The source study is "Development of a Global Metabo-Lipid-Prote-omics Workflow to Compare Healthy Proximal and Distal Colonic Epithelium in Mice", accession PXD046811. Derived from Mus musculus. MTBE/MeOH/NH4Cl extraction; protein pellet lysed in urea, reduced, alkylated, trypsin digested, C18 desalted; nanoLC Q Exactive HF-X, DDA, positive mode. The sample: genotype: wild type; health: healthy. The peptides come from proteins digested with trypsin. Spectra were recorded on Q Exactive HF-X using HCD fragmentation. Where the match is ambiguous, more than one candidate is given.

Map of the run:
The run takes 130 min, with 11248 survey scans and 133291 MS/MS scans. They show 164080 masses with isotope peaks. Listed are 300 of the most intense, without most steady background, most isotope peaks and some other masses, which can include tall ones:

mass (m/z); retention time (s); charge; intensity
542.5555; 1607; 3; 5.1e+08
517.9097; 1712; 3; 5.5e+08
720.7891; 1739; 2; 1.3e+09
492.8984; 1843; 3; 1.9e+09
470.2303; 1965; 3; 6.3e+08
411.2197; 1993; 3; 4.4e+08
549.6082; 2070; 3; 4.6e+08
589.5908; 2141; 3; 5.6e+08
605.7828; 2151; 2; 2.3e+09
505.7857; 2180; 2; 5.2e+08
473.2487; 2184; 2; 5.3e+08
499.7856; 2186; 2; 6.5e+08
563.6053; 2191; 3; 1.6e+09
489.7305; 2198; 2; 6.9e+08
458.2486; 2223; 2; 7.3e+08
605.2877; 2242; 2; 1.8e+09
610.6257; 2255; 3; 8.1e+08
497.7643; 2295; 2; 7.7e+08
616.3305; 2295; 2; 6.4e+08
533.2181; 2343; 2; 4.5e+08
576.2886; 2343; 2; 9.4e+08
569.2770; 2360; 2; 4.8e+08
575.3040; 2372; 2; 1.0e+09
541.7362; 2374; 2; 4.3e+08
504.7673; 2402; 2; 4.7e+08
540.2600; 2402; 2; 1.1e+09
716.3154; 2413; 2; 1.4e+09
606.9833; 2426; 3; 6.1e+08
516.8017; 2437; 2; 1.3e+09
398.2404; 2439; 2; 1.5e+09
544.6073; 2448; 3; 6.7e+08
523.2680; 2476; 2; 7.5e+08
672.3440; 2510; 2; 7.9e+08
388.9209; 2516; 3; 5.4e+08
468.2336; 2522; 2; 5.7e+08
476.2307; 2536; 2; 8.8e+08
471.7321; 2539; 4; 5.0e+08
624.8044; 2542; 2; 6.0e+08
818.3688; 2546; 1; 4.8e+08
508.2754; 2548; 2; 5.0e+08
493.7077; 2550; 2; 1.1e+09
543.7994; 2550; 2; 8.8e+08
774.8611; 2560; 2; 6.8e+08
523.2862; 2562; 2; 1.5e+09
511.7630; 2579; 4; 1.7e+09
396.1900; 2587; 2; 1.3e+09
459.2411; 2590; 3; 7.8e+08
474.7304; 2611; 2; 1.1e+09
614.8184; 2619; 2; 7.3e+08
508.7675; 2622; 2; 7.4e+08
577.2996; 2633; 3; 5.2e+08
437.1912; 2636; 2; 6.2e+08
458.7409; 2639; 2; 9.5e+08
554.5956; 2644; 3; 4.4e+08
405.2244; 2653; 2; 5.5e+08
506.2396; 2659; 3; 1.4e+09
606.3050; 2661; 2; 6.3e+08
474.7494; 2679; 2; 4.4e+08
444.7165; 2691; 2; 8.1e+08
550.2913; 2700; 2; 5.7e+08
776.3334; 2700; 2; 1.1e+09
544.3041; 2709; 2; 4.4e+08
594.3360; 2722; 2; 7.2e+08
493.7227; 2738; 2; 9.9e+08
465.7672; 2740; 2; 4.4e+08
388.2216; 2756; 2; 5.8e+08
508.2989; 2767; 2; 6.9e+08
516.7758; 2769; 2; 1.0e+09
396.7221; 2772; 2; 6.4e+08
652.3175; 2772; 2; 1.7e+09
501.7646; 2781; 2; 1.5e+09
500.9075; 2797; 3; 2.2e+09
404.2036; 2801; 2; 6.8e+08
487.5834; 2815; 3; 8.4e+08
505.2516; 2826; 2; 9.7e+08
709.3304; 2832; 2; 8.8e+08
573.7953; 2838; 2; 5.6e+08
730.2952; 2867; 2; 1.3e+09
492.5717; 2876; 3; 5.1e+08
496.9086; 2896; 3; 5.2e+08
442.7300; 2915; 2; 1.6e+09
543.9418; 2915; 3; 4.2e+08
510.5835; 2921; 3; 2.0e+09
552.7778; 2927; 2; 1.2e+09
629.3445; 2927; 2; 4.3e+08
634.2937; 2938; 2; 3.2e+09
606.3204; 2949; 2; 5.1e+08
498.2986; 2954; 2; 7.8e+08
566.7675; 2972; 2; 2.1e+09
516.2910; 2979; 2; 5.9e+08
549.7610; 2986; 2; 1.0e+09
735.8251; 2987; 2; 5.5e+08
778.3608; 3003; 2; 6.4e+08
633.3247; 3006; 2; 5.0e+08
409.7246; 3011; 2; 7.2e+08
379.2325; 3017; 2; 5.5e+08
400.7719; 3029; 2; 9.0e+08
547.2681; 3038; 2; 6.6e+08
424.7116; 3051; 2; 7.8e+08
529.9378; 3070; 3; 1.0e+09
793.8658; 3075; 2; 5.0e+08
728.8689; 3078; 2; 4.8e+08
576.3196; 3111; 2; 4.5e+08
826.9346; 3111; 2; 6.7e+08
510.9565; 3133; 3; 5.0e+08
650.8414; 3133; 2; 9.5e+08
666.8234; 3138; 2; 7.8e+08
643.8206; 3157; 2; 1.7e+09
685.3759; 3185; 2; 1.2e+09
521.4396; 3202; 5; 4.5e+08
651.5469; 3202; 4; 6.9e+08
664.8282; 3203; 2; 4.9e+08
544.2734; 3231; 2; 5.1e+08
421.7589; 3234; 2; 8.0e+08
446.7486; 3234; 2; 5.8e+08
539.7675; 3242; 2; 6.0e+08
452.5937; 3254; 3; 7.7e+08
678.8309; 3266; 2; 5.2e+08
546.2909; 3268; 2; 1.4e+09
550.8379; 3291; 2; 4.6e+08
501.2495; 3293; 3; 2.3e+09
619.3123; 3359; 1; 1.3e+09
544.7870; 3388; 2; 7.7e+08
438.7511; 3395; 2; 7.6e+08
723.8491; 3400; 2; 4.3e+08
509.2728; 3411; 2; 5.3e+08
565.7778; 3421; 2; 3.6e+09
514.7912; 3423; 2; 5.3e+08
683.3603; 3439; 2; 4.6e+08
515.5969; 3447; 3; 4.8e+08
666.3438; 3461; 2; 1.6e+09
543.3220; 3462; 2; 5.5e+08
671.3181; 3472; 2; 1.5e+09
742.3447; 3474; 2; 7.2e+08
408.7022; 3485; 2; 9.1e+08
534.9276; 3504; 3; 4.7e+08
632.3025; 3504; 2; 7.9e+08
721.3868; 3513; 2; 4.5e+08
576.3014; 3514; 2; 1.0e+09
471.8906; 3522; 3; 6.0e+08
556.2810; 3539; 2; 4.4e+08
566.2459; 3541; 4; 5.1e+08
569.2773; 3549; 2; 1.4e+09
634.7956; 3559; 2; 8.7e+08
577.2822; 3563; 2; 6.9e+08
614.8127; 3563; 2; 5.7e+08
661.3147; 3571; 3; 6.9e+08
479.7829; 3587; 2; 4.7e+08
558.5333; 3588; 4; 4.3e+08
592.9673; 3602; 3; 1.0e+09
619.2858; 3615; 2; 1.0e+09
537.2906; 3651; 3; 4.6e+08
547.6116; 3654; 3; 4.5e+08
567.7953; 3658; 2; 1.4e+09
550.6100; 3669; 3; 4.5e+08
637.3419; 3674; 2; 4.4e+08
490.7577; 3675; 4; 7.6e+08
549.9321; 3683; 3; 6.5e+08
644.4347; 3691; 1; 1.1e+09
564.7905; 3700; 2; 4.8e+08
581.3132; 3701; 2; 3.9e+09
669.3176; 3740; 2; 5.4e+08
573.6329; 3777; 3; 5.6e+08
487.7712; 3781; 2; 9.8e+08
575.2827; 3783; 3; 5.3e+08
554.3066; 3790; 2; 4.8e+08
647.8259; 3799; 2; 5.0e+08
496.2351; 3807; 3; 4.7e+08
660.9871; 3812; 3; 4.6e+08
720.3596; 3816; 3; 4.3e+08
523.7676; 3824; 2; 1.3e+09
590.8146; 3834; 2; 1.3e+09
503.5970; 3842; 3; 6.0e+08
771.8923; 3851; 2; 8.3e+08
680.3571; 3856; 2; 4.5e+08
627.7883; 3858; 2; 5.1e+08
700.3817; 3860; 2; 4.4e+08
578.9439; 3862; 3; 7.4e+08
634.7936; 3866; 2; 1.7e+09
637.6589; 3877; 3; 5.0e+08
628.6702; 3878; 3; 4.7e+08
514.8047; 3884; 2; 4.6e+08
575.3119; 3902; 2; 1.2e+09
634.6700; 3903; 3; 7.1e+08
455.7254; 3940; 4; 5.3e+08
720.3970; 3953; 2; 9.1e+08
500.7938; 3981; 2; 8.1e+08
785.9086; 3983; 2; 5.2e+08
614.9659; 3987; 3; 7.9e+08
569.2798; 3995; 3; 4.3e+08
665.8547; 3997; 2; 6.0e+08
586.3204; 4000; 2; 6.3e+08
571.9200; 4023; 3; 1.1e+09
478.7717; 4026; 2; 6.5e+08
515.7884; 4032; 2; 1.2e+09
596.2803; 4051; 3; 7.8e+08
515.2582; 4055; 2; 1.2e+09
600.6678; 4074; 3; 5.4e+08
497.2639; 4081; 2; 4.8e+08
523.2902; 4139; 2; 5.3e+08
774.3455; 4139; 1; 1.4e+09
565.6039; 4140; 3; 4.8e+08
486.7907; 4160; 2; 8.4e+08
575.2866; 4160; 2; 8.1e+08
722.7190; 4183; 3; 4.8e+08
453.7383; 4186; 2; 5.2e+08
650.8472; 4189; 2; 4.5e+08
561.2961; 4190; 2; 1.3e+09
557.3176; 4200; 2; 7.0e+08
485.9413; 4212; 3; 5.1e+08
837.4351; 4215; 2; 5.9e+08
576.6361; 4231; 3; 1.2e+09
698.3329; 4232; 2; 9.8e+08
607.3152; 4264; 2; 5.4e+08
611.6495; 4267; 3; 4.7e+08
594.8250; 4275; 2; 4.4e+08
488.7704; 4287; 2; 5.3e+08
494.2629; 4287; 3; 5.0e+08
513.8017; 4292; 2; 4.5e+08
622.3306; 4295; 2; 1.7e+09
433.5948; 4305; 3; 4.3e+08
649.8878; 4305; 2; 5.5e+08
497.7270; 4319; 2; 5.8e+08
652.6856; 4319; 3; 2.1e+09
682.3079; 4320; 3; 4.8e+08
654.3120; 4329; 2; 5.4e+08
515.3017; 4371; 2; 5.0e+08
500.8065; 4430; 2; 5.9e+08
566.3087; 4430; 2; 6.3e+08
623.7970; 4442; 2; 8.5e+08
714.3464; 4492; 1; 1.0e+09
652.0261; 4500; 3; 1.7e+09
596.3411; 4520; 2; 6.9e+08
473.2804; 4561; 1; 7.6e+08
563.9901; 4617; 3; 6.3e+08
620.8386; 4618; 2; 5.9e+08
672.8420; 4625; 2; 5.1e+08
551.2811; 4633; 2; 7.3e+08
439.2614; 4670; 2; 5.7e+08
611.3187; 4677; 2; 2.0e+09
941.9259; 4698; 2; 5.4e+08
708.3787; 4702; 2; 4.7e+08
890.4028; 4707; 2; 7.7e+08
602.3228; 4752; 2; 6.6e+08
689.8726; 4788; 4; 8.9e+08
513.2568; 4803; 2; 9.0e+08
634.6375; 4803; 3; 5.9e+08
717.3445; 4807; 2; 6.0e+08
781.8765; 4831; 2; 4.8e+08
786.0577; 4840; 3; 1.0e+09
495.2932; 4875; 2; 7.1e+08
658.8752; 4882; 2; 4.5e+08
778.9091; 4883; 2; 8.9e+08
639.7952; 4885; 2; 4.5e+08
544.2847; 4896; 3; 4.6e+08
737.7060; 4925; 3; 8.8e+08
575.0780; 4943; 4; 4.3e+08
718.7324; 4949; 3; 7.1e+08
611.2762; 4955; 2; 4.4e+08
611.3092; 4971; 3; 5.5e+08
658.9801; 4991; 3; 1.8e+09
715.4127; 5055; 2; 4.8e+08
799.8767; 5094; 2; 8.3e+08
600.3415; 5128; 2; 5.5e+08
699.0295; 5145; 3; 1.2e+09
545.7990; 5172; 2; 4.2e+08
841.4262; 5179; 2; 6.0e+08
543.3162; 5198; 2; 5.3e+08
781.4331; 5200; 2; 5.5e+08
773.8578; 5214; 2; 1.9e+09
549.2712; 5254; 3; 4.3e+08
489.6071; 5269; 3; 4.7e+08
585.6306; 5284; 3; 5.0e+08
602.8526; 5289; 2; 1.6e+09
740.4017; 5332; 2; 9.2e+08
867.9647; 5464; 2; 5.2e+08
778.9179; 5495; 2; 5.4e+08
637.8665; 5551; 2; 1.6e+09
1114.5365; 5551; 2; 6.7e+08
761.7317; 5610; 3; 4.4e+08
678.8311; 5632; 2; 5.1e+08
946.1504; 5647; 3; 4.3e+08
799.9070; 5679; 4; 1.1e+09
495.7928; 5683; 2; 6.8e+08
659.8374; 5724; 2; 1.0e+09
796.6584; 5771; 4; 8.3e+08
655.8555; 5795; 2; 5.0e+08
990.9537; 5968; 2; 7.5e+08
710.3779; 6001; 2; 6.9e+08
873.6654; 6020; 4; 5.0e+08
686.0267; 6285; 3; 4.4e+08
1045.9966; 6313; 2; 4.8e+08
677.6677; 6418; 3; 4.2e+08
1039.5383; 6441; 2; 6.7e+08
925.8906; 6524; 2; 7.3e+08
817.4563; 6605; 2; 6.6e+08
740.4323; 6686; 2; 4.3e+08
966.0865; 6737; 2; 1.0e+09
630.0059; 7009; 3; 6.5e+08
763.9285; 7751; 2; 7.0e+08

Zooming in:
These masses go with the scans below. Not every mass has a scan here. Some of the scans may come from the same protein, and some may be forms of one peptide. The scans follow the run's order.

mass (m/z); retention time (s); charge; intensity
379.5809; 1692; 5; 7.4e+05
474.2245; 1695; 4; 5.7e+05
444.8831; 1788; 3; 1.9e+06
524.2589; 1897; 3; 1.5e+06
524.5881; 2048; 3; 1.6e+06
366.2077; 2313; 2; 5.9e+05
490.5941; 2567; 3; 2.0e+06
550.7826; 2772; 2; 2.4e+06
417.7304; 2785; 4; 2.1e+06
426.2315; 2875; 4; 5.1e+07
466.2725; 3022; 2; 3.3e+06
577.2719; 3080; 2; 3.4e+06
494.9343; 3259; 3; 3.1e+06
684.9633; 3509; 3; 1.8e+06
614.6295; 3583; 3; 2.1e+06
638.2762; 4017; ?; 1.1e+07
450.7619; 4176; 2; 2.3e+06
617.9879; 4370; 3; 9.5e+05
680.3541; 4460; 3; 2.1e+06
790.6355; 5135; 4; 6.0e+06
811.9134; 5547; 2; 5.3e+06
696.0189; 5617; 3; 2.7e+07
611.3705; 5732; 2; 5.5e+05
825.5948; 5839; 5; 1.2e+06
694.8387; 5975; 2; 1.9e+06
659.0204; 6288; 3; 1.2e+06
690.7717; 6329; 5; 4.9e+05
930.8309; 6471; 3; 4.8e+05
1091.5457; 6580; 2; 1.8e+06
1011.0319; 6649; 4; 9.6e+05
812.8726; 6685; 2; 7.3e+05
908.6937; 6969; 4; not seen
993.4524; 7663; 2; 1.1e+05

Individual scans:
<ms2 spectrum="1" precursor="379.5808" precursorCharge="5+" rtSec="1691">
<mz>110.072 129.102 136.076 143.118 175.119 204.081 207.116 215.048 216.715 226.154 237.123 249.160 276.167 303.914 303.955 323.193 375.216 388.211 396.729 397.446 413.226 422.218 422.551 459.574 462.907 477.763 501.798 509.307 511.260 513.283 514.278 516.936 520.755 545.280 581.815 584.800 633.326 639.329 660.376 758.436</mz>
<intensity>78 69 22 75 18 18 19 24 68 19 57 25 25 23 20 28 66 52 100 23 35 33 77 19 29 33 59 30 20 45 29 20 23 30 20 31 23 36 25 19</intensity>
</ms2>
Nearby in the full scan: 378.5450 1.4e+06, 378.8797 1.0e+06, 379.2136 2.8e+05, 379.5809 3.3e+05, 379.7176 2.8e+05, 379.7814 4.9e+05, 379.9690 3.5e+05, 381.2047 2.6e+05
Candidate: AC[Carbamidomethyl]DGNVDHAATHISNRR (0.90)
Fragment matches: {"110.07": "imm. H", "388.21": "y10^3+", "513.28": "y9^2+", "639.33": "y11^2+", "477.76": "y8^2+", "514.28": "y4-H2O", "323.19": "y5^2+", "581.82": "y10^2+", "459.57": "y12^3+", "204.08": "a2", "175.12": "y1"}

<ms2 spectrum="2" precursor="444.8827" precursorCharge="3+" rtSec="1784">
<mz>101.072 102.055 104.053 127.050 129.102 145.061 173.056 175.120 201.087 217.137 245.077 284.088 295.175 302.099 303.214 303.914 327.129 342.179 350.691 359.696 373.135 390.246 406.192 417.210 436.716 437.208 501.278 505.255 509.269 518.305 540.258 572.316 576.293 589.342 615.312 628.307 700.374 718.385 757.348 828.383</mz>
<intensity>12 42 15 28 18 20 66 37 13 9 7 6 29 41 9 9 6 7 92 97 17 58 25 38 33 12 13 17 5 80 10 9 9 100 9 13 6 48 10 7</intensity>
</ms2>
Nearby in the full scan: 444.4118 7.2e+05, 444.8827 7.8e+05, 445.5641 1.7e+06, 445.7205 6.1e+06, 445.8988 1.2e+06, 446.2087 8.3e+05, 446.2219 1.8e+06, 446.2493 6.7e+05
Candidate: LRGGEDEAVC[Carbamidomethyl]AR (0.90)
Fragment matches: {"102.06": "imm. E", "175.12": "y1", "406.19": "y3", "505.26": "y4", "628.31": "b6", "757.35": "b7", "576.29": "y5", "828.38": "b8"}
Likely interfering peptide: EDGARSQK, charge 2, m/z 445.72; its peaks: b2 245.08, b3 302.10, b4 373.14, y4 518.31, y5 589.34

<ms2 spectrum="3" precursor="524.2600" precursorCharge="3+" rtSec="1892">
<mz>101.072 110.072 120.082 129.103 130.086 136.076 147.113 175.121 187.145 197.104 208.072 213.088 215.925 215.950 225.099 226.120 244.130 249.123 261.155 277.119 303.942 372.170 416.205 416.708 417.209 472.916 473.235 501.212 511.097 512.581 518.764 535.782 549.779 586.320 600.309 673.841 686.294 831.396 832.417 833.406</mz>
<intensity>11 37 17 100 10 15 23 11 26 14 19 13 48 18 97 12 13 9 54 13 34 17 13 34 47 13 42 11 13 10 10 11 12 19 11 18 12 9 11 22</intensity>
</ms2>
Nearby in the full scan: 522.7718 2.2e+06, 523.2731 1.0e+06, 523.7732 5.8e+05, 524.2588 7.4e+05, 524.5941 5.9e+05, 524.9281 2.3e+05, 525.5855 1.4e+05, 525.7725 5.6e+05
Candidate: SHFEANNGKLPDNK (0.99)
Fragment matches: {"129.10": "y1-H2O", "225.10": "b2", "261.16": "y2", "473.24": "y4", "110.07": "imm. H", "147.11": "y1", "586.32": "y5", "673.84": "y12^2+", "120.08": "imm. F", "372.17": "b3", "197.10": "a2", "213.09": "internal PD", "277.12": "internal FE", "244.13": "y2-NH3", "686.29": "b6", "549.78": "b10^2+", "535.78": "y10^2+", "501.21": "b4", "600.31": "y11^2+", "130.09": "y1-NH3", "249.12": "internal FE-CO"}

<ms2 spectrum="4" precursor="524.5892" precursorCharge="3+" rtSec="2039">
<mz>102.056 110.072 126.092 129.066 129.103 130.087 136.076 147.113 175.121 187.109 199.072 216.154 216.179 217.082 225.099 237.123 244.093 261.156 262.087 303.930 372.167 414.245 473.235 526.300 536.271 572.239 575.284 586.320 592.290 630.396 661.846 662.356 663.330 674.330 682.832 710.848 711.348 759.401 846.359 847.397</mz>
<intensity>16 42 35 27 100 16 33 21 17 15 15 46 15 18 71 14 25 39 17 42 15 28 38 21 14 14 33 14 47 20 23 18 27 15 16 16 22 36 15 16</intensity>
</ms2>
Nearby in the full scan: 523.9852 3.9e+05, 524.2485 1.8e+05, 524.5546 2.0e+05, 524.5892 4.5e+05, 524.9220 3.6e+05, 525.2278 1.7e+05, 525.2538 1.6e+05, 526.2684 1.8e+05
Against scan 3, the neutral mass is about 0.99 Da heavier. Shared peaks include scan 3's b2, b3, y1, y2, y4 and y5. Moved by the same mass, divided by the ion's charge: that scan's y10^2+ to 536.27, y12^2+ to 674.33.
Candidate: SHFEANN[Deamidated]GKLPDNK (0.80); alternatively SHFEAN[Deamidated]NGKLPDNK (0.15)
Same sequence; the site is what is uncertain.
Fragment matches for the first candidate: {"129.10": "y1-H2O", "225.10": "b2", "592.29": "y11-NH3^2+", "110.07": "imm. H", "261.16": "y2", "473.24": "y4", "147.11": "y1", "130.09": "y1-NH3", "102.06": "imm. E", "372.17": "b3", "674.33": "y12^2+", "586.32": "y5", "536.27": "y10^2+", "237.12": "y4^2+"}

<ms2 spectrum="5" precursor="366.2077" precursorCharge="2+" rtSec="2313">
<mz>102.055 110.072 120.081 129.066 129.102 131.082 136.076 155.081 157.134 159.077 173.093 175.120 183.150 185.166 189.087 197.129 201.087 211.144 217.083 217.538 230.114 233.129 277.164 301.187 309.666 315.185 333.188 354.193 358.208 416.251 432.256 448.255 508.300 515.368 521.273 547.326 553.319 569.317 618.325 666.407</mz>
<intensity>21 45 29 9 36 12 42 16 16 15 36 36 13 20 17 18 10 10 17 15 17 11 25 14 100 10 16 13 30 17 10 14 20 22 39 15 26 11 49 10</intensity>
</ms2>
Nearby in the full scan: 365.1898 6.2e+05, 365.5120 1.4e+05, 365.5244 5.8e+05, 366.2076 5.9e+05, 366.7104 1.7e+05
Candidate: LPYGPGK (0.99)
Fragment matches: {"309.67": "y6^2+", "618.33": "y6", "136.08": "imm. Y", "521.27": "y5", "129.10": "y1-H2O", "358.21": "y4", "301.19": "y3", "183.15": "a2", "211.14": "b2"}

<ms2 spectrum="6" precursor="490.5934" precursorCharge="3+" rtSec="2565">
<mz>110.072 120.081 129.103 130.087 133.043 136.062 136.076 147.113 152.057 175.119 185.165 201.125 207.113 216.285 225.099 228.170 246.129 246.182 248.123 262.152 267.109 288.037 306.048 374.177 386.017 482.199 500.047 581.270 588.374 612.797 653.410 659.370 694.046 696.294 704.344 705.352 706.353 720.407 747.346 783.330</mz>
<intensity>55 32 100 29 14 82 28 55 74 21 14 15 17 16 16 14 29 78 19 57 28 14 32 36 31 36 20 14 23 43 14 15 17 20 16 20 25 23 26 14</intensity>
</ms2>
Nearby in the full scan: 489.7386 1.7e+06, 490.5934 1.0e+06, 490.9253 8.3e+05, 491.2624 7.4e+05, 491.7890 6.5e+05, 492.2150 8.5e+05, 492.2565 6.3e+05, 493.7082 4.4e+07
Candidate: HESQVDSVVKDVK (0.99)
Fragment matches: {"129.10": "y1-H2O", "246.18": "y2", "110.07": "imm. H", "147.11": "y1", "612.80": "b11^2+", "482.20": "b4", "130.09": "y1-NH3", "267.11": "b2", "588.37": "y5", "696.29": "b6", "228.17": "y2-H2O", "783.33": "b7", "581.27": "b5"}

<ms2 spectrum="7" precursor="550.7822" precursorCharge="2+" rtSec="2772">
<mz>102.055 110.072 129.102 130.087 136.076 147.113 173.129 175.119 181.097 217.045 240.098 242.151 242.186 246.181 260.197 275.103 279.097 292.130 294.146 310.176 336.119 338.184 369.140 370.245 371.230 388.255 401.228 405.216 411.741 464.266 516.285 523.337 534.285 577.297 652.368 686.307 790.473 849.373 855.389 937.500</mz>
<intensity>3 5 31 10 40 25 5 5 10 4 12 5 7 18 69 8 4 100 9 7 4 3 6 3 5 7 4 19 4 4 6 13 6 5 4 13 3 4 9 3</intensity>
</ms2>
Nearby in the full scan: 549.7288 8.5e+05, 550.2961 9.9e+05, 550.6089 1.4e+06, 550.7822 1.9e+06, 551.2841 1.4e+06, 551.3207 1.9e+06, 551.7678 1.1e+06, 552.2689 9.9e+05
Candidate: YDGLKYDVK (0.90)
Fragment matches: {"136.08": "imm. Y", "129.10": "y1-H2O", "147.11": "y1", "246.18": "y2", "130.09": "y1-NH3", "855.39": "b7", "577.30": "b5", "336.12": "b3", "279.10": "b2", "652.37": "y5", "411.74": "y7^2+", "937.50": "y8"}

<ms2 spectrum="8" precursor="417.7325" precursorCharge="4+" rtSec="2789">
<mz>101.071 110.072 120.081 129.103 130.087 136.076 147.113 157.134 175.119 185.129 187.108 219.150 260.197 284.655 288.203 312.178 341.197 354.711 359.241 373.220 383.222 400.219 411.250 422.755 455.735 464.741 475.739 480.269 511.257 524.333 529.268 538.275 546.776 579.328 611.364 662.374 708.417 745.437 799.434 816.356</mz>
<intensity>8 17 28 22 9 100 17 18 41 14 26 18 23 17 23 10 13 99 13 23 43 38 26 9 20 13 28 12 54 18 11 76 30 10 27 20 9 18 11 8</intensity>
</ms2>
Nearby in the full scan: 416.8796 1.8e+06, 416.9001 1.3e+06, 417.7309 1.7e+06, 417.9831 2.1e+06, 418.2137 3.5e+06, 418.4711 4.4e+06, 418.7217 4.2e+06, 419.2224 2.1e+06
Candidate: GKHC[Carbamidomethyl]ILDVSGNAIKR (0.90)
Fragment matches: {"175.12": "y1", "373.22": "y7^2+", "745.44": "y7", "110.07": "imm. H", "480.27": "y9^2+", "422.76": "y8^2+"}

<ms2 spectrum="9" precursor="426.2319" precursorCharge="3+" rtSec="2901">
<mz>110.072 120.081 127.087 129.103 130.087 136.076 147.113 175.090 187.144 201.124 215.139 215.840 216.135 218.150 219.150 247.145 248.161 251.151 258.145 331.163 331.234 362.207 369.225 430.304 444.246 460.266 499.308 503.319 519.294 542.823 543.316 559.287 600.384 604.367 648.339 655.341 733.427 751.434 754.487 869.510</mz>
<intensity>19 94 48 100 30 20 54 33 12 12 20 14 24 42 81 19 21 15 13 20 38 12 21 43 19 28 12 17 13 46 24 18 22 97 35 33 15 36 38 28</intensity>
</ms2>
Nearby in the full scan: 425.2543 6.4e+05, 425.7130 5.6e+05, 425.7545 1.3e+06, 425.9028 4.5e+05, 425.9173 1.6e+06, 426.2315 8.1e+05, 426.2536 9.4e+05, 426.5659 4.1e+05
Candidate: LEDPDGKVLYK (0.60); alternatively TC[Carbamidomethyl]REALDVLAK picked at isotope +1 (0.05)
More than one sequence is compatible with the scan.
Fragment matches for the first candidate: {"129.10": "y1-H2O", "147.11": "y1", "130.09": "y1-NH3", "460.27": "y8^2+", "136.08": "imm. Y", "215.14": "a2"}

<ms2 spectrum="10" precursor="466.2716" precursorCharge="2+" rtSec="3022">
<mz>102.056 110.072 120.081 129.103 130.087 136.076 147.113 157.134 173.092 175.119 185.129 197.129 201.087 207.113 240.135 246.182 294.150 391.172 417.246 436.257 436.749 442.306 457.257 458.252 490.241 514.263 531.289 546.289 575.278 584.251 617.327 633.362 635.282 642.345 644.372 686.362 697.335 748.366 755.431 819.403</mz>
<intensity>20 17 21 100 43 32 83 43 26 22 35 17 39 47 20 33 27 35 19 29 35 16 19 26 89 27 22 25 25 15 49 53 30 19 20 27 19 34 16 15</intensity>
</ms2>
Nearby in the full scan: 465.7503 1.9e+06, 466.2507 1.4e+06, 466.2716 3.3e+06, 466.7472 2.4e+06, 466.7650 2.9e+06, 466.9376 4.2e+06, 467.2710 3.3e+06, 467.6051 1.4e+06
Candidate: HN[Ammonia-loss]GVVPVVK (0.70)
Fragment matches: {"129.10": "y1-H2O", "490.24": "b5", "147.11": "y1", "130.09": "y1-NH3", "391.17": "b4", "246.18": "y2", "686.36": "b7", "294.15": "b6^2+", "110.07": "imm. H", "442.31": "y4"}

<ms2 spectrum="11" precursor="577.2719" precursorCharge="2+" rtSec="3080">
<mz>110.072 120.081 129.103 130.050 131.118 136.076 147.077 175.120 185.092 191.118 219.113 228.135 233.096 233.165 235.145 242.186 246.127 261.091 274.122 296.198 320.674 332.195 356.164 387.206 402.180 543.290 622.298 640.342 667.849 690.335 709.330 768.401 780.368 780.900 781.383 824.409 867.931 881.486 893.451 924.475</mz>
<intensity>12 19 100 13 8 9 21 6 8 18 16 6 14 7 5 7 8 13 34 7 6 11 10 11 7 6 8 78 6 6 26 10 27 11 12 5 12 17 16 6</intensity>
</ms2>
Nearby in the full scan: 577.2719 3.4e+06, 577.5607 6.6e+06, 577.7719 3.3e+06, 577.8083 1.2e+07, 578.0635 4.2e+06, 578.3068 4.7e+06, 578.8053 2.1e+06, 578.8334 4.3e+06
Candidate: EMLASC[Carbamidomethyl]SSLR (0.99)
Fragment matches: {"780.37": "y7", "709.33": "y6", "893.45": "y8", "233.10": "a2", "261.09": "b2", "356.16": "b3-H2O", "622.30": "y5", "175.12": "y1"}

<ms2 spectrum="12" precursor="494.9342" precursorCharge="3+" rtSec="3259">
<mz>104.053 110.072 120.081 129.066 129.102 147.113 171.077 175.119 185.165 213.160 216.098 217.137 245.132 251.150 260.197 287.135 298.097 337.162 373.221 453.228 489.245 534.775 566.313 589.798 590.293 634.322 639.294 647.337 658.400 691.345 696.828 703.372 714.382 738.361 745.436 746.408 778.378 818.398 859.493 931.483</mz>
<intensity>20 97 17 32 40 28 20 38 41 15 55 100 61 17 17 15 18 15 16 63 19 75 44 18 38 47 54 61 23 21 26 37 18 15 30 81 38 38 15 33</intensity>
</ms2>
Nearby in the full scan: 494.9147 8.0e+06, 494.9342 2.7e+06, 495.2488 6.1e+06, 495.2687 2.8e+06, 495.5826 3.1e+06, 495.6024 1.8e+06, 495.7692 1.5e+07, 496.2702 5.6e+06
Against scan 8, the neutral mass is about 185.12 Da lighter. The peaks in common include that scan's y1, y7 and y7^2+.
Candidate: HC[Carbamidomethyl]ILDVSGNAIKR (0.90)
Fragment matches: {"110.07": "imm. H", "639.29": "b5", "175.12": "y1", "745.44": "y7", "658.40": "y6", "298.10": "b2", "373.22": "y7^2+", "738.36": "b6"}
Likely interfering peptide: TNAQHLDHIMFR, charge 3, m/z 494.92; its peaks: b2 216.10, b3 287.14, y3 453.23, y4 566.31, y5 703.37, y6 818.40, y7 931.48

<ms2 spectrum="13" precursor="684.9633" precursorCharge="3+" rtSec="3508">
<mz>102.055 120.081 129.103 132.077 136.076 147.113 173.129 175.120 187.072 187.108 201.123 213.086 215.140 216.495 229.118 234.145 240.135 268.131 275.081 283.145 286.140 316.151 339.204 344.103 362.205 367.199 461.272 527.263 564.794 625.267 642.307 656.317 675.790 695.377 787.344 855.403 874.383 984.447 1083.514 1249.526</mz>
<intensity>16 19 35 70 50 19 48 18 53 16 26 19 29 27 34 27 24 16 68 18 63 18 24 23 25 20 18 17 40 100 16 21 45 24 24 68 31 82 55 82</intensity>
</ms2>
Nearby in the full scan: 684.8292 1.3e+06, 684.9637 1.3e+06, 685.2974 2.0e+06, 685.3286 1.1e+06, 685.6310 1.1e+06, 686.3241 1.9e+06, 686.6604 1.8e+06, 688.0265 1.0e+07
Candidate: NC[Carbamidomethyl]SVELTPDYSMESHQR (0.99)
Fragment matches: {"625.27": "y10^2+", "1249.53": "y10", "275.08": "b2", "136.08": "imm. Y", "675.79": "y11^2+", "874.38": "y7", "787.34": "y6", "344.10": "b3-H2O", "656.32": "y5", "316.15": "internal SVE", "175.12": "y1", "527.26": "y4", "102.06": "imm. E"}

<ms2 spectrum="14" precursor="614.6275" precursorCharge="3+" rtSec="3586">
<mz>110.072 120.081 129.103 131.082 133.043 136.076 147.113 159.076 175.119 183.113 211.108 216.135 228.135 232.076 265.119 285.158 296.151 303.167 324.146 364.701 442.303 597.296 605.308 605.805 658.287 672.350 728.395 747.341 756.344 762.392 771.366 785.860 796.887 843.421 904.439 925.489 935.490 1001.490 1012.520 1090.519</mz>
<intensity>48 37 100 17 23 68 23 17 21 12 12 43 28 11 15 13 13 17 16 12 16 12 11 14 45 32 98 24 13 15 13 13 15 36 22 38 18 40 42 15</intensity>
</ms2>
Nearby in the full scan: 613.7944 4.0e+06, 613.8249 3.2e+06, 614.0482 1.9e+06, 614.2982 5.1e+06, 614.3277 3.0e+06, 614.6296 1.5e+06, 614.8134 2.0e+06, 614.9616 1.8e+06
Candidate: SALPDHFSPENVNDTAK (0.60)
Fragment matches: {"129.10": "y1-H2O", "110.07": "imm. H", "120.08": "imm. F", "147.11": "y1", "159.08": "b2", "131.08": "a2", "785.86": "y14^2+"}
Likely interfering peptide: LNGTDPEDVIR, charge 2, m/z 614.81; its peaks: y1 175.12, b2 228.14, b3 285.16, y6 728.40, y7 843.42, y9 1001.49

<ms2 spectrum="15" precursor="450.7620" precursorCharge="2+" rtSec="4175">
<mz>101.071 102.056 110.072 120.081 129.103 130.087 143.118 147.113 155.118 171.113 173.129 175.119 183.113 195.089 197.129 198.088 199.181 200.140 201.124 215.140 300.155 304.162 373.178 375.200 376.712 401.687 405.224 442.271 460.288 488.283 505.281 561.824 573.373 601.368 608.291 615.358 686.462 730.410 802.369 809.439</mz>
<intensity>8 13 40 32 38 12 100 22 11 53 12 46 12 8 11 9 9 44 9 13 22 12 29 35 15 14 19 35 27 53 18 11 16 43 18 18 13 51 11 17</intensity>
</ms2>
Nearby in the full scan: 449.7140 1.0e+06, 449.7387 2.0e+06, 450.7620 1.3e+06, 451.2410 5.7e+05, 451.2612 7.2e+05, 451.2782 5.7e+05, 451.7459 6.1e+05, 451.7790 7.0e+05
Candidate: GLEILAER (0.99)
Fragment matches: {"143.12": "a2", "171.11": "b2", "488.28": "y4", "730.41": "y6", "175.12": "y1", "601.37": "y5", "375.20": "y3", "300.16": "b3", "102.06": "imm. E", "304.16": "y2"}

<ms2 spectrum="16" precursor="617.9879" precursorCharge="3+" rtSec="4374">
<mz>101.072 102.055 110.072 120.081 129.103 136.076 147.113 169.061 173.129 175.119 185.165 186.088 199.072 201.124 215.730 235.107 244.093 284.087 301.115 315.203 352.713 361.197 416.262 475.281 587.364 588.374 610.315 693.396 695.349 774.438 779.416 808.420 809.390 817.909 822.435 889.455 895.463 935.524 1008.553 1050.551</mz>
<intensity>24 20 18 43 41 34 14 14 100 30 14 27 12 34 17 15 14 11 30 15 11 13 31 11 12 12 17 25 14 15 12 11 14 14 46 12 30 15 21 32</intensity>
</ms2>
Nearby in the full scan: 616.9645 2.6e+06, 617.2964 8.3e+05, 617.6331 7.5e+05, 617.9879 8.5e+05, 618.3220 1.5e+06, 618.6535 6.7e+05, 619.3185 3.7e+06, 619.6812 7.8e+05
Candidate: SLQDTAEVLSLENHPAK (0.99)
Fragment matches: {"173.13": "a2", "129.10": "y1-H2O", "201.12": "b2", "895.46": "y8", "101.07": "imm. Q", "1008.55": "y9", "102.06": "imm. E", "110.07": "imm. H", "610.32": "y11-NH3^2+", "315.20": "y3", "809.39": "b15-NH3^2+", "817.91": "b15^2+", "695.35": "y6", "147.11": "y1", "808.42": "y7"}

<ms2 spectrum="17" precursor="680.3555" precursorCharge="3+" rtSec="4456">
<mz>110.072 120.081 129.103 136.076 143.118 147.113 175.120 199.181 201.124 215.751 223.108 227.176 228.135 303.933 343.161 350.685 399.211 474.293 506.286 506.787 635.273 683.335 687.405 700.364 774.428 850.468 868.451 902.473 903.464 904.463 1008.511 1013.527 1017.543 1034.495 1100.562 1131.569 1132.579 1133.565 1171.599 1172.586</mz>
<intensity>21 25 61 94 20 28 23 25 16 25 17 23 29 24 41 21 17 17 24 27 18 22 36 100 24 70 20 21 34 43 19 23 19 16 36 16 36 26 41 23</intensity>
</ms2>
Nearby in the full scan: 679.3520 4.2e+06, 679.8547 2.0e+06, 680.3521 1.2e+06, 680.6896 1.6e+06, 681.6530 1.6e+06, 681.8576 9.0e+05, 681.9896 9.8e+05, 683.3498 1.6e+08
Candidate: KLSEQNPAASYYNVDVLK (0.99)
Fragment matches: {"700.36": "b6", "136.08": "imm. Y", "850.47": "y7", "129.10": "y1-H2O", "1171.60": "y10", "1100.56": "y9", "687.41": "y6", "147.11": "y1", "1013.53": "y8", "683.34": "b6-NH3", "350.69": "b6^2+", "868.45": "b8", "1008.51": "b10-H2O", "399.21": "b7^2+", "474.29": "y4", "201.12": "internal LS"}

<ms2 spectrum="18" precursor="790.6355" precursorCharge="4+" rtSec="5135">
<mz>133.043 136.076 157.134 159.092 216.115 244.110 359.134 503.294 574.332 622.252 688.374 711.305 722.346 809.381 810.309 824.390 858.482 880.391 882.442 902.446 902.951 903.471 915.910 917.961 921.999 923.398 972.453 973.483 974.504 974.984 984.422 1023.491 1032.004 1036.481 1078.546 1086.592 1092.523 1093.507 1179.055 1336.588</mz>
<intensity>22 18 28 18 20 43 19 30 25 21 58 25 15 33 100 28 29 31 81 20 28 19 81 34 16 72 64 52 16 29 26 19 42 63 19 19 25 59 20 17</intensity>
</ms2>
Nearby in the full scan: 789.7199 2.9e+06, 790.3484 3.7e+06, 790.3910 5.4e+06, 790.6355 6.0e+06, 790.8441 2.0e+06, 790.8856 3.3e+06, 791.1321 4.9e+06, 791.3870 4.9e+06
Candidate: SQHSGVDIC[Carbamidomethyl]INNAGMARPDTLLSGSTSGWK (0.90)
Fragment matches: {"882.44": "y17^2+", "1032.00": "y20^2+", "917.96": "y18^2+", "809.38": "y8", "974.98": "y19^2+", "824.39": "b8", "984.42": "b9", "711.31": "b7", "133.04": "imm. C(cam)", "1023.49": "y20-NH3^2+", "159.09": "imm. W", "722.35": "y7"}
Likely interfering peptide: GWDQGLLGMC[Carbamidomethyl]EGEK, charge 2, m/z 790.35; its peaks: b2 244.11, b3 359.13, y5 622.25, y7 810.31, y8 923.40, y9 1036.48, y10 1093.51, y12 1336.59

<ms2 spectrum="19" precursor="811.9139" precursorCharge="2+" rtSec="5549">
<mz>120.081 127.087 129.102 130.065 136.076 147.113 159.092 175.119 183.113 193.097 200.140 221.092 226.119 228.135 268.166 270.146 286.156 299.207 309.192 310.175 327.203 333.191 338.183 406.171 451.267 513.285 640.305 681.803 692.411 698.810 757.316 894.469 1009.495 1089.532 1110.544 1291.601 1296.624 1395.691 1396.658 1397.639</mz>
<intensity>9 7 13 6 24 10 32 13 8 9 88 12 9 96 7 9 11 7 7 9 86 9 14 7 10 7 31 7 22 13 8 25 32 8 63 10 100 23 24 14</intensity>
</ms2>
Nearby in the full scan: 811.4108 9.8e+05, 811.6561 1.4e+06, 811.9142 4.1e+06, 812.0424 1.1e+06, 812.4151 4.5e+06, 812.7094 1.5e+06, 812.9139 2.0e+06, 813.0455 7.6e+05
Candidate: NLVWTDSDQLLYR (0.99)
Fragment matches: {"1296.62": "y10", "228.14": "b2", "200.14": "a2", "327.20": "b3", "1110.54": "y9", "1009.50": "y8", "159.09": "imm. W", "640.31": "y10-NH3^2+", "894.47": "y7", "136.08": "imm. Y", "1395.69": "y11", "692.41": "y5", "338.18": "y2", "175.12": "y1", "286.16": "internal VW", "451.27": "y3", "310.18": "b3-NH3", "513.29": "b4", "299.21": "a3", "309.19": "b3-H2O"}

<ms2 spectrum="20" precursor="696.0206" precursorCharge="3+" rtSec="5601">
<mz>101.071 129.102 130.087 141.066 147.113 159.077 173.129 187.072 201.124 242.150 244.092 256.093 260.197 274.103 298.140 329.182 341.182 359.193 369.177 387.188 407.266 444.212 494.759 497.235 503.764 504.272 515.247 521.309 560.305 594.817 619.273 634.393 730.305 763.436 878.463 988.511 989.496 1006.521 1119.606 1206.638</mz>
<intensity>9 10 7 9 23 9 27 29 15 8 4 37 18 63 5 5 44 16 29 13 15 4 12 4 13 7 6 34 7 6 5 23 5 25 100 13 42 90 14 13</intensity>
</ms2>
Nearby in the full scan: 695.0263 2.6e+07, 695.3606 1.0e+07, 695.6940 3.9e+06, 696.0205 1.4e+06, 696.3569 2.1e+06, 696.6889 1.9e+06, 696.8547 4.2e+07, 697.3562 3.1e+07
Candidate: DAKENLHYTTVADRPDIK (0.15); alternatively C[Pyro-carbamidomethyl]KTDAVEALTALNHYQIR (0.15)
More than one sequence is compatible with the scan.
Fragment matches for the first candidate: {"187.07": "b2", "147.11": "y1", "260.20": "y2", "129.10": "y1-H2O", "159.08": "a2", "130.09": "y1-NH3", "298.14": "b3-NH3", "444.21": "b4"}

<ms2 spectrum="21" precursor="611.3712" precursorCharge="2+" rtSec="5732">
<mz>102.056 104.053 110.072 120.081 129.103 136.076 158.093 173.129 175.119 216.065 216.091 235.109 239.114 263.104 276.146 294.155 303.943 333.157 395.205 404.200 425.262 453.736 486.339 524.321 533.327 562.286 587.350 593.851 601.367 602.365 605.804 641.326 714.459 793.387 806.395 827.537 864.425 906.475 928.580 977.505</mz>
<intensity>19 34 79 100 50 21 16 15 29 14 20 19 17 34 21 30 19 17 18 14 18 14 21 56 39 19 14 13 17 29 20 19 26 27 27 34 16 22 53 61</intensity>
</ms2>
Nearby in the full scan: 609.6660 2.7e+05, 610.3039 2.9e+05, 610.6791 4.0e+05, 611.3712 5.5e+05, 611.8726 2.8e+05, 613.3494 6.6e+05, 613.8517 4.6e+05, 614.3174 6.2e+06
Candidate: GVHTLLDLVVR (0.99)
Fragment matches: {"110.07": "imm. H", "524.32": "b10^2+", "928.58": "y8", "129.10": "a2", "533.33": "y9^2+", "827.54": "y7", "294.16": "b3", "175.12": "y1", "602.37": "parent-H2O^2+", "714.46": "y6", "486.34": "y4", "276.15": "b3-H2O", "395.21": "b4", "239.11": "internal HT", "601.37": "y5", "158.09": "y1-NH3"}

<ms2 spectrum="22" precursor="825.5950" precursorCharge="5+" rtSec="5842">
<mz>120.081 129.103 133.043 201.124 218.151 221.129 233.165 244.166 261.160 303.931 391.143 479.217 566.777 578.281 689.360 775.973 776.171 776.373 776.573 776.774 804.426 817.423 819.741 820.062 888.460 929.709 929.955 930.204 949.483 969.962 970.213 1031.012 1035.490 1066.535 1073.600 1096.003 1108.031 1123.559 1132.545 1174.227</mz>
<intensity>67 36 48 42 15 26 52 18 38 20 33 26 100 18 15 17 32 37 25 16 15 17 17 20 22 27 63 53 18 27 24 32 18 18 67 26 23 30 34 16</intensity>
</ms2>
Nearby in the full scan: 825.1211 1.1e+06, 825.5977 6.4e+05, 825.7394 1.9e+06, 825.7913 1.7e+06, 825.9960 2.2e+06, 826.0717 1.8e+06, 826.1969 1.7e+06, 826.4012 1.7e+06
Candidate: FTC[Carbamidomethyl]PVC[Carbamidomethyl]LEVFEKPVQVPC[Carbamidomethyl]GHVFC[Carbamidomethyl]SAC[Carbamidomethyl]LQEC[Carbamidomethyl]LKPK (0.60)
Fragment matches: {"120.08": "imm. F", "929.96": "y15-H2O^2+", "133.04": "imm. C(cam)", "776.37": "y32^5+ iso2", "129.10": "y1-H2O", "391.14": "b3-H2O", "776.17": "y32^5+ iso1", "221.13": "a2", "1096.00": "b18^2+", "776.57": "y32^5+ iso3", "244.17": "y2", "775.97": "y32^5+"}
Likely interfering peptide: FLFVDKNFMNSPM[Oxidation]AQADWVAK, charge 3, m/z 825.73; its peaks: y2 218.15, b2 261.16, y6 689.36, y7 817.42, y8 888.46, y9 1035.49, y10 1132.55

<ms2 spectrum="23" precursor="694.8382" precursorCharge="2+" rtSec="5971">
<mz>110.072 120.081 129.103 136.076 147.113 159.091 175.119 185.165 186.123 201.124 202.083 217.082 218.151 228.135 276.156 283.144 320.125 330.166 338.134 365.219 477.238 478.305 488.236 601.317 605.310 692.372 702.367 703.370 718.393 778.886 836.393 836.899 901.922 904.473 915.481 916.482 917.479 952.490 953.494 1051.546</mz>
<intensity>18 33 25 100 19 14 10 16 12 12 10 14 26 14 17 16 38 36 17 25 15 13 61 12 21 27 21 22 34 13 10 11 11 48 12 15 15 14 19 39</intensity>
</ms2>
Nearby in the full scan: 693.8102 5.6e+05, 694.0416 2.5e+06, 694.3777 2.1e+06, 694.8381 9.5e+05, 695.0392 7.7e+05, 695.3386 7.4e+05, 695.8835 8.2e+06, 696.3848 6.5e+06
Candidate: SSYFWLC[Carbamidomethyl]NALK (0.98)
Fragment matches: {"136.08": "imm. Y", "904.47": "y7", "1051.55": "y8", "320.13": "b3-H2O", "718.39": "y6", "120.08": "imm. F", "129.10": "y1-H2O", "605.31": "y5", "147.11": "y1", "338.13": "b3", "159.09": "imm. W"}
Likely interfering peptide: GIDIHGVPYVINVTLPDEK, charge 3, m/z 693.71; its peaks: y2 276.16, y4 488.24, y5 601.32, b7 692.37, y6 702.37, y8 915.48, b9 952.49

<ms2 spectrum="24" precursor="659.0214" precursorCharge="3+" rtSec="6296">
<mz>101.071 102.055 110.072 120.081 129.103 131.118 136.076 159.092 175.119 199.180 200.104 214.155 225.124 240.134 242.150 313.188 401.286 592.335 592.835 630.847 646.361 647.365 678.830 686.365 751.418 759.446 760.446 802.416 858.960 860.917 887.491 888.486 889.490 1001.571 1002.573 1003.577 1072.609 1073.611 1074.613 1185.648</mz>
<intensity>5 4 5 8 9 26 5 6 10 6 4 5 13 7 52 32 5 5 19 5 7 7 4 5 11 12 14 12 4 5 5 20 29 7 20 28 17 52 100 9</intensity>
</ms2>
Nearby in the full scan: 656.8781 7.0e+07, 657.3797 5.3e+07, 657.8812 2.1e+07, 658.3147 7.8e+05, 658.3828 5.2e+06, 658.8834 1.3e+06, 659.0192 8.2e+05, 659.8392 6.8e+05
Candidate: EASSVLQWLESKEEVLK (0.60)
Fragment matches: {"1074.61": "y9", "751.42": "y12^2+", "129.10": "y1-H2O", "159.09": "imm. W", "101.07": "imm. Q", "630.85": "y10^2+", "686.37": "y11-NH3^2+", "102.06": "a1"}

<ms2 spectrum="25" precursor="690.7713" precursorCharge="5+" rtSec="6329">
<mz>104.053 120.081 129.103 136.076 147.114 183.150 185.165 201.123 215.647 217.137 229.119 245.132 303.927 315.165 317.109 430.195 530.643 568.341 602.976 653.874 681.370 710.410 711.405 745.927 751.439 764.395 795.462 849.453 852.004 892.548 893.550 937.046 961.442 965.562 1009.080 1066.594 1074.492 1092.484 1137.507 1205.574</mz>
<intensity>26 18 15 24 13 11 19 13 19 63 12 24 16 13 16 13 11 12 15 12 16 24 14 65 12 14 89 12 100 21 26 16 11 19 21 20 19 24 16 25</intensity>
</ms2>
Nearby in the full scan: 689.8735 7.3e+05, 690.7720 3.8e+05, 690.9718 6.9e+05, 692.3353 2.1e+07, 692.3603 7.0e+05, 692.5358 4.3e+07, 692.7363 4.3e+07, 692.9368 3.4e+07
Candidate: MLEGPHYYTILDSGGIIVAIEHSNRPINVIK (0.90)
Fragment matches: {"852.00": "y15^2+", "795.46": "y14^2+", "745.93": "y13^2+", "217.14": "a2", "104.05": "imm. M", "1205.57": "b10", "1092.48": "b9", "710.41": "y12^2+", "245.13": "b2", "136.08": "imm. Y", "1009.08": "y19^2+", "1066.59": "y20^2+", "1074.49": "b9-H2O", "965.56": "y18^2+", "317.11": "internal DSGG", "937.05": "y17^2+", "129.10": "y1-H2O", "711.41": "y20^3+", "147.11": "y1", "315.17": "internal SGGI", "201.12": "internal LD-CO", "653.87": "y11^2+", "229.12": "internal LD", "568.34": "y15^3+", "530.64": "y14^3+"}

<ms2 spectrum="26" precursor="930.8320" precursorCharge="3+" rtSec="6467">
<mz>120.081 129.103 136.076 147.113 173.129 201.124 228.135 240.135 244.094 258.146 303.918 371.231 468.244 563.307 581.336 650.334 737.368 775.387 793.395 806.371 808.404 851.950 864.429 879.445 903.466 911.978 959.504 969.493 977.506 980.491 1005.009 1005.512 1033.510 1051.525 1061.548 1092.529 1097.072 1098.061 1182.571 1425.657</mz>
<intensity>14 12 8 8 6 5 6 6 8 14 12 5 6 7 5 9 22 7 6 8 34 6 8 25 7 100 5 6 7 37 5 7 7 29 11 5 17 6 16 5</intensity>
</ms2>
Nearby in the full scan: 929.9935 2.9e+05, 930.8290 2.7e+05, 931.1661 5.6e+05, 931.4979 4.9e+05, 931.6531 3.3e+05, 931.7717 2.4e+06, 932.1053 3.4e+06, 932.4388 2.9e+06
Candidate: SLGLNLALADPPENDRLQILNEAWK (0.90)
Fragment matches: {"911.98": "y15^2+", "1097.07": "y19^2+", "258.15": "b3", "129.10": "y1-H2O", "1061.55": "y18^2+", "147.11": "y1", "244.09": "internal EN", "903.47": "y15-NH3^2+", "1005.51": "y17^2+ iso1", "969.49": "y16^2+", "173.13": "a2", "240.14": "b3-H2O", "468.24": "b5-NH3", "228.14": "internal LN", "201.12": "b2", "959.50": "b18^2+", "581.34": "b6-NH3", "371.23": "b4", "1005.01": "y17^2+"}
Likely interfering peptide: EKLC[Carbamidomethyl]YVALDFENEMATAASSSSLEK, charge 3, m/z 931.77; its peaks: y5 563.31, y6 650.33, y7 737.37, b6 793.40, y8 808.40, b7 864.43, y9 879.45, y10 980.49, y11 1051.53, y12 1182.57, y14 1425.66

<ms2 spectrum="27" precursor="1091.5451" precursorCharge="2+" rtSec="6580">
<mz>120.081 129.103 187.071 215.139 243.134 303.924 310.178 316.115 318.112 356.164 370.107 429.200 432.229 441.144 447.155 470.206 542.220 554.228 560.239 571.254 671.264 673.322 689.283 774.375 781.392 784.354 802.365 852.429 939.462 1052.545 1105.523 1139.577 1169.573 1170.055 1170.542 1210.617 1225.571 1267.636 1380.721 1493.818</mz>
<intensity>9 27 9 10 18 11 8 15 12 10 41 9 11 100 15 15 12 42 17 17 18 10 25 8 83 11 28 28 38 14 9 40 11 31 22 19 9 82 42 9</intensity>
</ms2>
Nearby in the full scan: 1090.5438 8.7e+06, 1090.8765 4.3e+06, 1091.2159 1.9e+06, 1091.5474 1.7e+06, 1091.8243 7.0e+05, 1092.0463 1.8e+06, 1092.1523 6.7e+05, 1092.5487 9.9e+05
Candidate: ELMGEEILGASLSAPLTC[Carbamidomethyl]YK (0.99)
Fragment matches: {"781.39": "y6", "1267.64": "y12", "1380.72": "y13", "554.23": "y4-NH3", "1139.58": "y10", "939.46": "y8", "802.37": "b7", "852.43": "y7", "129.10": "y1-H2O", "689.28": "b6", "1210.62": "y11", "671.26": "b6-H2O", "243.13": "b2", "560.24": "b5", "571.25": "y4", "447.16": "internal MGEE", "470.21": "y3", "316.12": "internal GEE", "1052.55": "y9", "318.11": "internal MGE", "784.35": "b7-H2O", "356.16": "b3-H2O", "215.14": "a2", "429.20": "internal GEEI", "1493.82": "y14", "187.07": "internal GE", "774.38": "a7", "310.18": "y2"}

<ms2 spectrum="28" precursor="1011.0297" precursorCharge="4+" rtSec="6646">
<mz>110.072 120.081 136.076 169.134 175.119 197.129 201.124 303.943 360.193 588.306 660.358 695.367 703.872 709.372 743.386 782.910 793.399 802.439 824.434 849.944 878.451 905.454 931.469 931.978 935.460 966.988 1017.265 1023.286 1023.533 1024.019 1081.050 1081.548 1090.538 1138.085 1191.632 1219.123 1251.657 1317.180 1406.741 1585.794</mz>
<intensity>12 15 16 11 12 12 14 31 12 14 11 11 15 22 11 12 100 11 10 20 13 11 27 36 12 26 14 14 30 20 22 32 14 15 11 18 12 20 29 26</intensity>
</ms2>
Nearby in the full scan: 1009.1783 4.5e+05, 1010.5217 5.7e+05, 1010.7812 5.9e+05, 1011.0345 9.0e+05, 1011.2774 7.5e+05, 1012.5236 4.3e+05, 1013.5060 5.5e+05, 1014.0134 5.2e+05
Candidate: LSSGPSGRPAPLAAGSPVYLDLAYLPGGGAGHLDQNFFLR picked at isotope +2 (0.90)
Fragment matches: {"793.40": "y15^2+", "931.98": "y17^2+ iso1", "1081.55": "y20^2+ iso1", "1023.53": "y19^2+", "1406.74": "b16", "931.47": "y17^2+", "966.99": "y18^2+", "1585.79": "y15", "1081.05": "y20^2+", "849.94": "y16^2+", "1317.18": "y24^2+", "1219.12": "y22^2+", "136.08": "imm. Y", "120.08": "imm. F", "703.87": "b16^2+", "201.12": "b2", "588.31": "internal PVYLD", "878.45": "y24^3+", "360.19": "internal PVY", "175.12": "y1", "197.13": "internal PV", "110.07": "imm. H", "660.36": "b15^2+", "695.37": "b16-NH3^2+", "1191.63": "b13", "743.39": "b17-H2O^2+", "169.13": "internal PV-CO", "824.43": "y6"}

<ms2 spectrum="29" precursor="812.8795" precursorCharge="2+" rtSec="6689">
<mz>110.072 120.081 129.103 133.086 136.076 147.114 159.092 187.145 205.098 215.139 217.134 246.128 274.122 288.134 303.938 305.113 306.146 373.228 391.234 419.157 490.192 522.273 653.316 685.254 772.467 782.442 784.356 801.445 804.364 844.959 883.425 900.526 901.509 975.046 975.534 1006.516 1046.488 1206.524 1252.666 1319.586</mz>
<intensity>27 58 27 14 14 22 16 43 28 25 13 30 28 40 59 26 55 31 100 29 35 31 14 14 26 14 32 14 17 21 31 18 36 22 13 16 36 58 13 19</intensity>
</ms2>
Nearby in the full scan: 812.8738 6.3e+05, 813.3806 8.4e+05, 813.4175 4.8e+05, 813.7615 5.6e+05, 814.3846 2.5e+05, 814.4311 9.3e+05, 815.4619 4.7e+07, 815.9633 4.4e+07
Candidate: FGTIC[Carbamidomethyl]YVMMMPFK (0.90)
Fragment matches: {"391.23": "y3", "1206.52": "y9", "120.08": "imm. F", "306.15": "b3", "187.15": "internal TI-CO", "288.13": "b3-H2O", "1046.49": "y8", "784.36": "y6", "883.43": "y7", "522.27": "y4", "246.13": "internal IC[Carbamidomethyl]-CO", "274.12": "internal IC[Carbamidomethyl]", "205.10": "b2", "129.10": "y1-H2O", "215.14": "internal TI", "147.11": "y1", "804.36": "parent-NH3^2+", "653.32": "y5", "136.08": "imm. Y"}

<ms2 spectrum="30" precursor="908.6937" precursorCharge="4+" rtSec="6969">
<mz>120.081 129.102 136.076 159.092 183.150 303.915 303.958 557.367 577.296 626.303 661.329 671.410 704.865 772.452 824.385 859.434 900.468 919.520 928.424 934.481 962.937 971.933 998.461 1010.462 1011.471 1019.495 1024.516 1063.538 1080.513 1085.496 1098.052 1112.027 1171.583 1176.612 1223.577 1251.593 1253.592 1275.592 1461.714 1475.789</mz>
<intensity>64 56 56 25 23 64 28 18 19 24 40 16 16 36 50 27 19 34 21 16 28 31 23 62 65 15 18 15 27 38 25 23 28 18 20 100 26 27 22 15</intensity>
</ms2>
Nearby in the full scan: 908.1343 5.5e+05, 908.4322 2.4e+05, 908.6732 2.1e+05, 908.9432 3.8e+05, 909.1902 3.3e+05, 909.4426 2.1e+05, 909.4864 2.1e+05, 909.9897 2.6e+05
Candidate: VKFSDPGQPMSFVLEFHFEPN[Deamidated]DYFTNPVLTK (0.45); alternatively VKFSDPGQPMSFVLEFHFEPNDYFTNPVLTK picked at isotope +1 (0.45)
The 1 Da shift has two readings: isotope or deamidation.
Fragment matches for the first candidate: {"120.08": "imm. F", "129.10": "y1-H2O", "136.08": "imm. Y", "772.45": "y7", "919.52": "y8", "859.43": "b8", "1275.59": "b22^2+", "1112.03": "b19^2+", "577.30": "b5", "557.37": "y5", "671.41": "y6"}

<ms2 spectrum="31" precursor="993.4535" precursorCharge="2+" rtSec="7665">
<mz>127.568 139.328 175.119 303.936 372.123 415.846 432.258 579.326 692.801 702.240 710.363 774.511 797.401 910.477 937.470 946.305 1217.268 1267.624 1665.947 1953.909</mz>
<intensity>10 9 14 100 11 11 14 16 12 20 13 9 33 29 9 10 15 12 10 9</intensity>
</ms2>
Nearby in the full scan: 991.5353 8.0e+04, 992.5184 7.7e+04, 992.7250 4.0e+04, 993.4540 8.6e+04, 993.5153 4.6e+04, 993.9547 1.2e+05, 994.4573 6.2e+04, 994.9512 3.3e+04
Candidate: C[Carbamidomethyl]DLSNEEDILSMFSAVR (0.90)
Fragment matches: {"797.40": "y7", "910.48": "y8", "702.24": "b6-NH3", "579.33": "y5", "432.26": "y4", "175.12": "y1", "710.36": "y6", "1267.62": "y11", "946.31": "b8-NH3"}

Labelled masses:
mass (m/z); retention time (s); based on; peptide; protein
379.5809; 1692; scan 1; AC[Carbamidomethyl]DGNVDHAATHISNRR; Nub1
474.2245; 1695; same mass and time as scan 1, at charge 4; AC[Carbamidomethyl]DGNVDHAATHISNRR; Nub1
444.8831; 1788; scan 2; LRGGEDEAVC[Carbamidomethyl]AR; Map1s
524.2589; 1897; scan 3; SHFEANNGKLPDNK; Lars1
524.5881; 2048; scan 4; SHFEANN[Deamidated]GKLPDNK (site uncertain); Lars1
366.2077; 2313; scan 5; LPYGPGK; Scg2
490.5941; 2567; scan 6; HESQVDSVVKDVK; Reep5
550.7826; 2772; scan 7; YDGLKYDVK; Tsn
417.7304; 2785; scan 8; GKHC[Carbamidomethyl]ILDVSGNAIKR; Dlg1 (or a close relative)
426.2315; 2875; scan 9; LEDPDGKVLYK (uncertain); Tmed7, if the peptide is right
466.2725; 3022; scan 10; HN[Ammonia-loss]GVVPVVK (uncertain); Lars1, if the peptide is right
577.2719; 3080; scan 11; EMLASC[Carbamidomethyl]SSLR; Lars1
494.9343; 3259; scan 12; HC[Carbamidomethyl]ILDVSGNAIKR; Dlg1 (or a close relative)
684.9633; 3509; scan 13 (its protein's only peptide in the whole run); NC[Carbamidomethyl]SVELTPDYSMESHQR; Sgsm3 (rests on one peptide)
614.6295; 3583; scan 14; SALPDHFSPENVNDTAK (uncertain); Vps35l, if the peptide is right
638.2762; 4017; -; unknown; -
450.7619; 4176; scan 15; GLEILAER; Nub1
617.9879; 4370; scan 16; SLQDTAEVLSLENHPAK; Macf1
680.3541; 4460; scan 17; KLSEQNPAASYYNVDVLK; Fcho2
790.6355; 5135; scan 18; SQHSGVDIC[Carbamidomethyl]INNAGMARPDTLLSGSTSGWK; Dhrs11
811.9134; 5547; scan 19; NLVWTDSDQLLYR; Mrpl37
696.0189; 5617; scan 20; DAKENLHYTTVADRPDIK (only a guess); -
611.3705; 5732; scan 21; GVHTLLDLVVR; Exosc4
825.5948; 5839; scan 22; FTC[Carbamidomethyl]PVC[Carbamidomethyl]LEVFEKPVQVPC[Carbamidomethyl]GHVFC[Carbamidomethyl]SAC[Carbamidomethyl]LQEC[Carbamidomethyl]LKPK (uncertain); Rnf114, if the peptide is right
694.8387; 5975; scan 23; SSYFWLC[Carbamidomethyl]NALK; Qars1
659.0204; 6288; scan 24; EASSVLQWLESKEEVLK (uncertain); Macf1, if the peptide is right
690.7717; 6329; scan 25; MLEGPHYYTILDSGGIIVAIEHSNRPINVIK; Sort1
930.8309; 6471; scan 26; SLGLNLALADPPENDRLQILNEAWK; Vps35l
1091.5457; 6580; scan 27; ELMGEEILGASLSAPLTC[Carbamidomethyl]YK; Lars1
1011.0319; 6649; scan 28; LSSGPSGRPAPLAAGSPVYLDLAYLPGGGAGHLDQNFFLR picked at isotope +2; Map1s
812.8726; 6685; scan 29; FGTIC[Carbamidomethyl]YVMMMPFK; Hnrnpll
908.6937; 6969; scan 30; VKFSDPGQPMSFVLEFHFEPN[Deamidated]DYFTNPVLTK (uncertain); Nap1l4
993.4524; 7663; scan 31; C[Carbamidomethyl]DLSNEEDILSMFSAVR; Dhrs11

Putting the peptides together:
- Scans 1 and 15: 2 peptides of NEDD8 ultimate buster 1 (Nub1, P54729). These scans cover residues 193-200 and 398-414 of its 614 residues.
- Scans 2 and 28: 2 peptides of Microtubule-associated protein 1S (Map1s, Q8C052). These scans cover residues 341-352 and 845-884 of its 973 residues.
- Scans 3, 4, 11 and 27: 3 peptides of Leucine--tRNA ligase, cytoplasmic (Lars1, Q8BMJ2). These scans cover residues 353-372, 778-787 and 959-972 of its 1178 residues. Scan 10 may belong here too.
- Scans 8 and 12: 2 peptides of Disks large homolog 1 (Dlg1, Q811D0). These scans cover residues 804-818 of its 905 residues. Each could also come from a close relative.
- Scans 18 and 31: 2 peptides of Dehydrogenase/reductase SDR family member 11 (Dhrs11, Q3U0B3). These scans cover residues 69-115 of its 260 residues.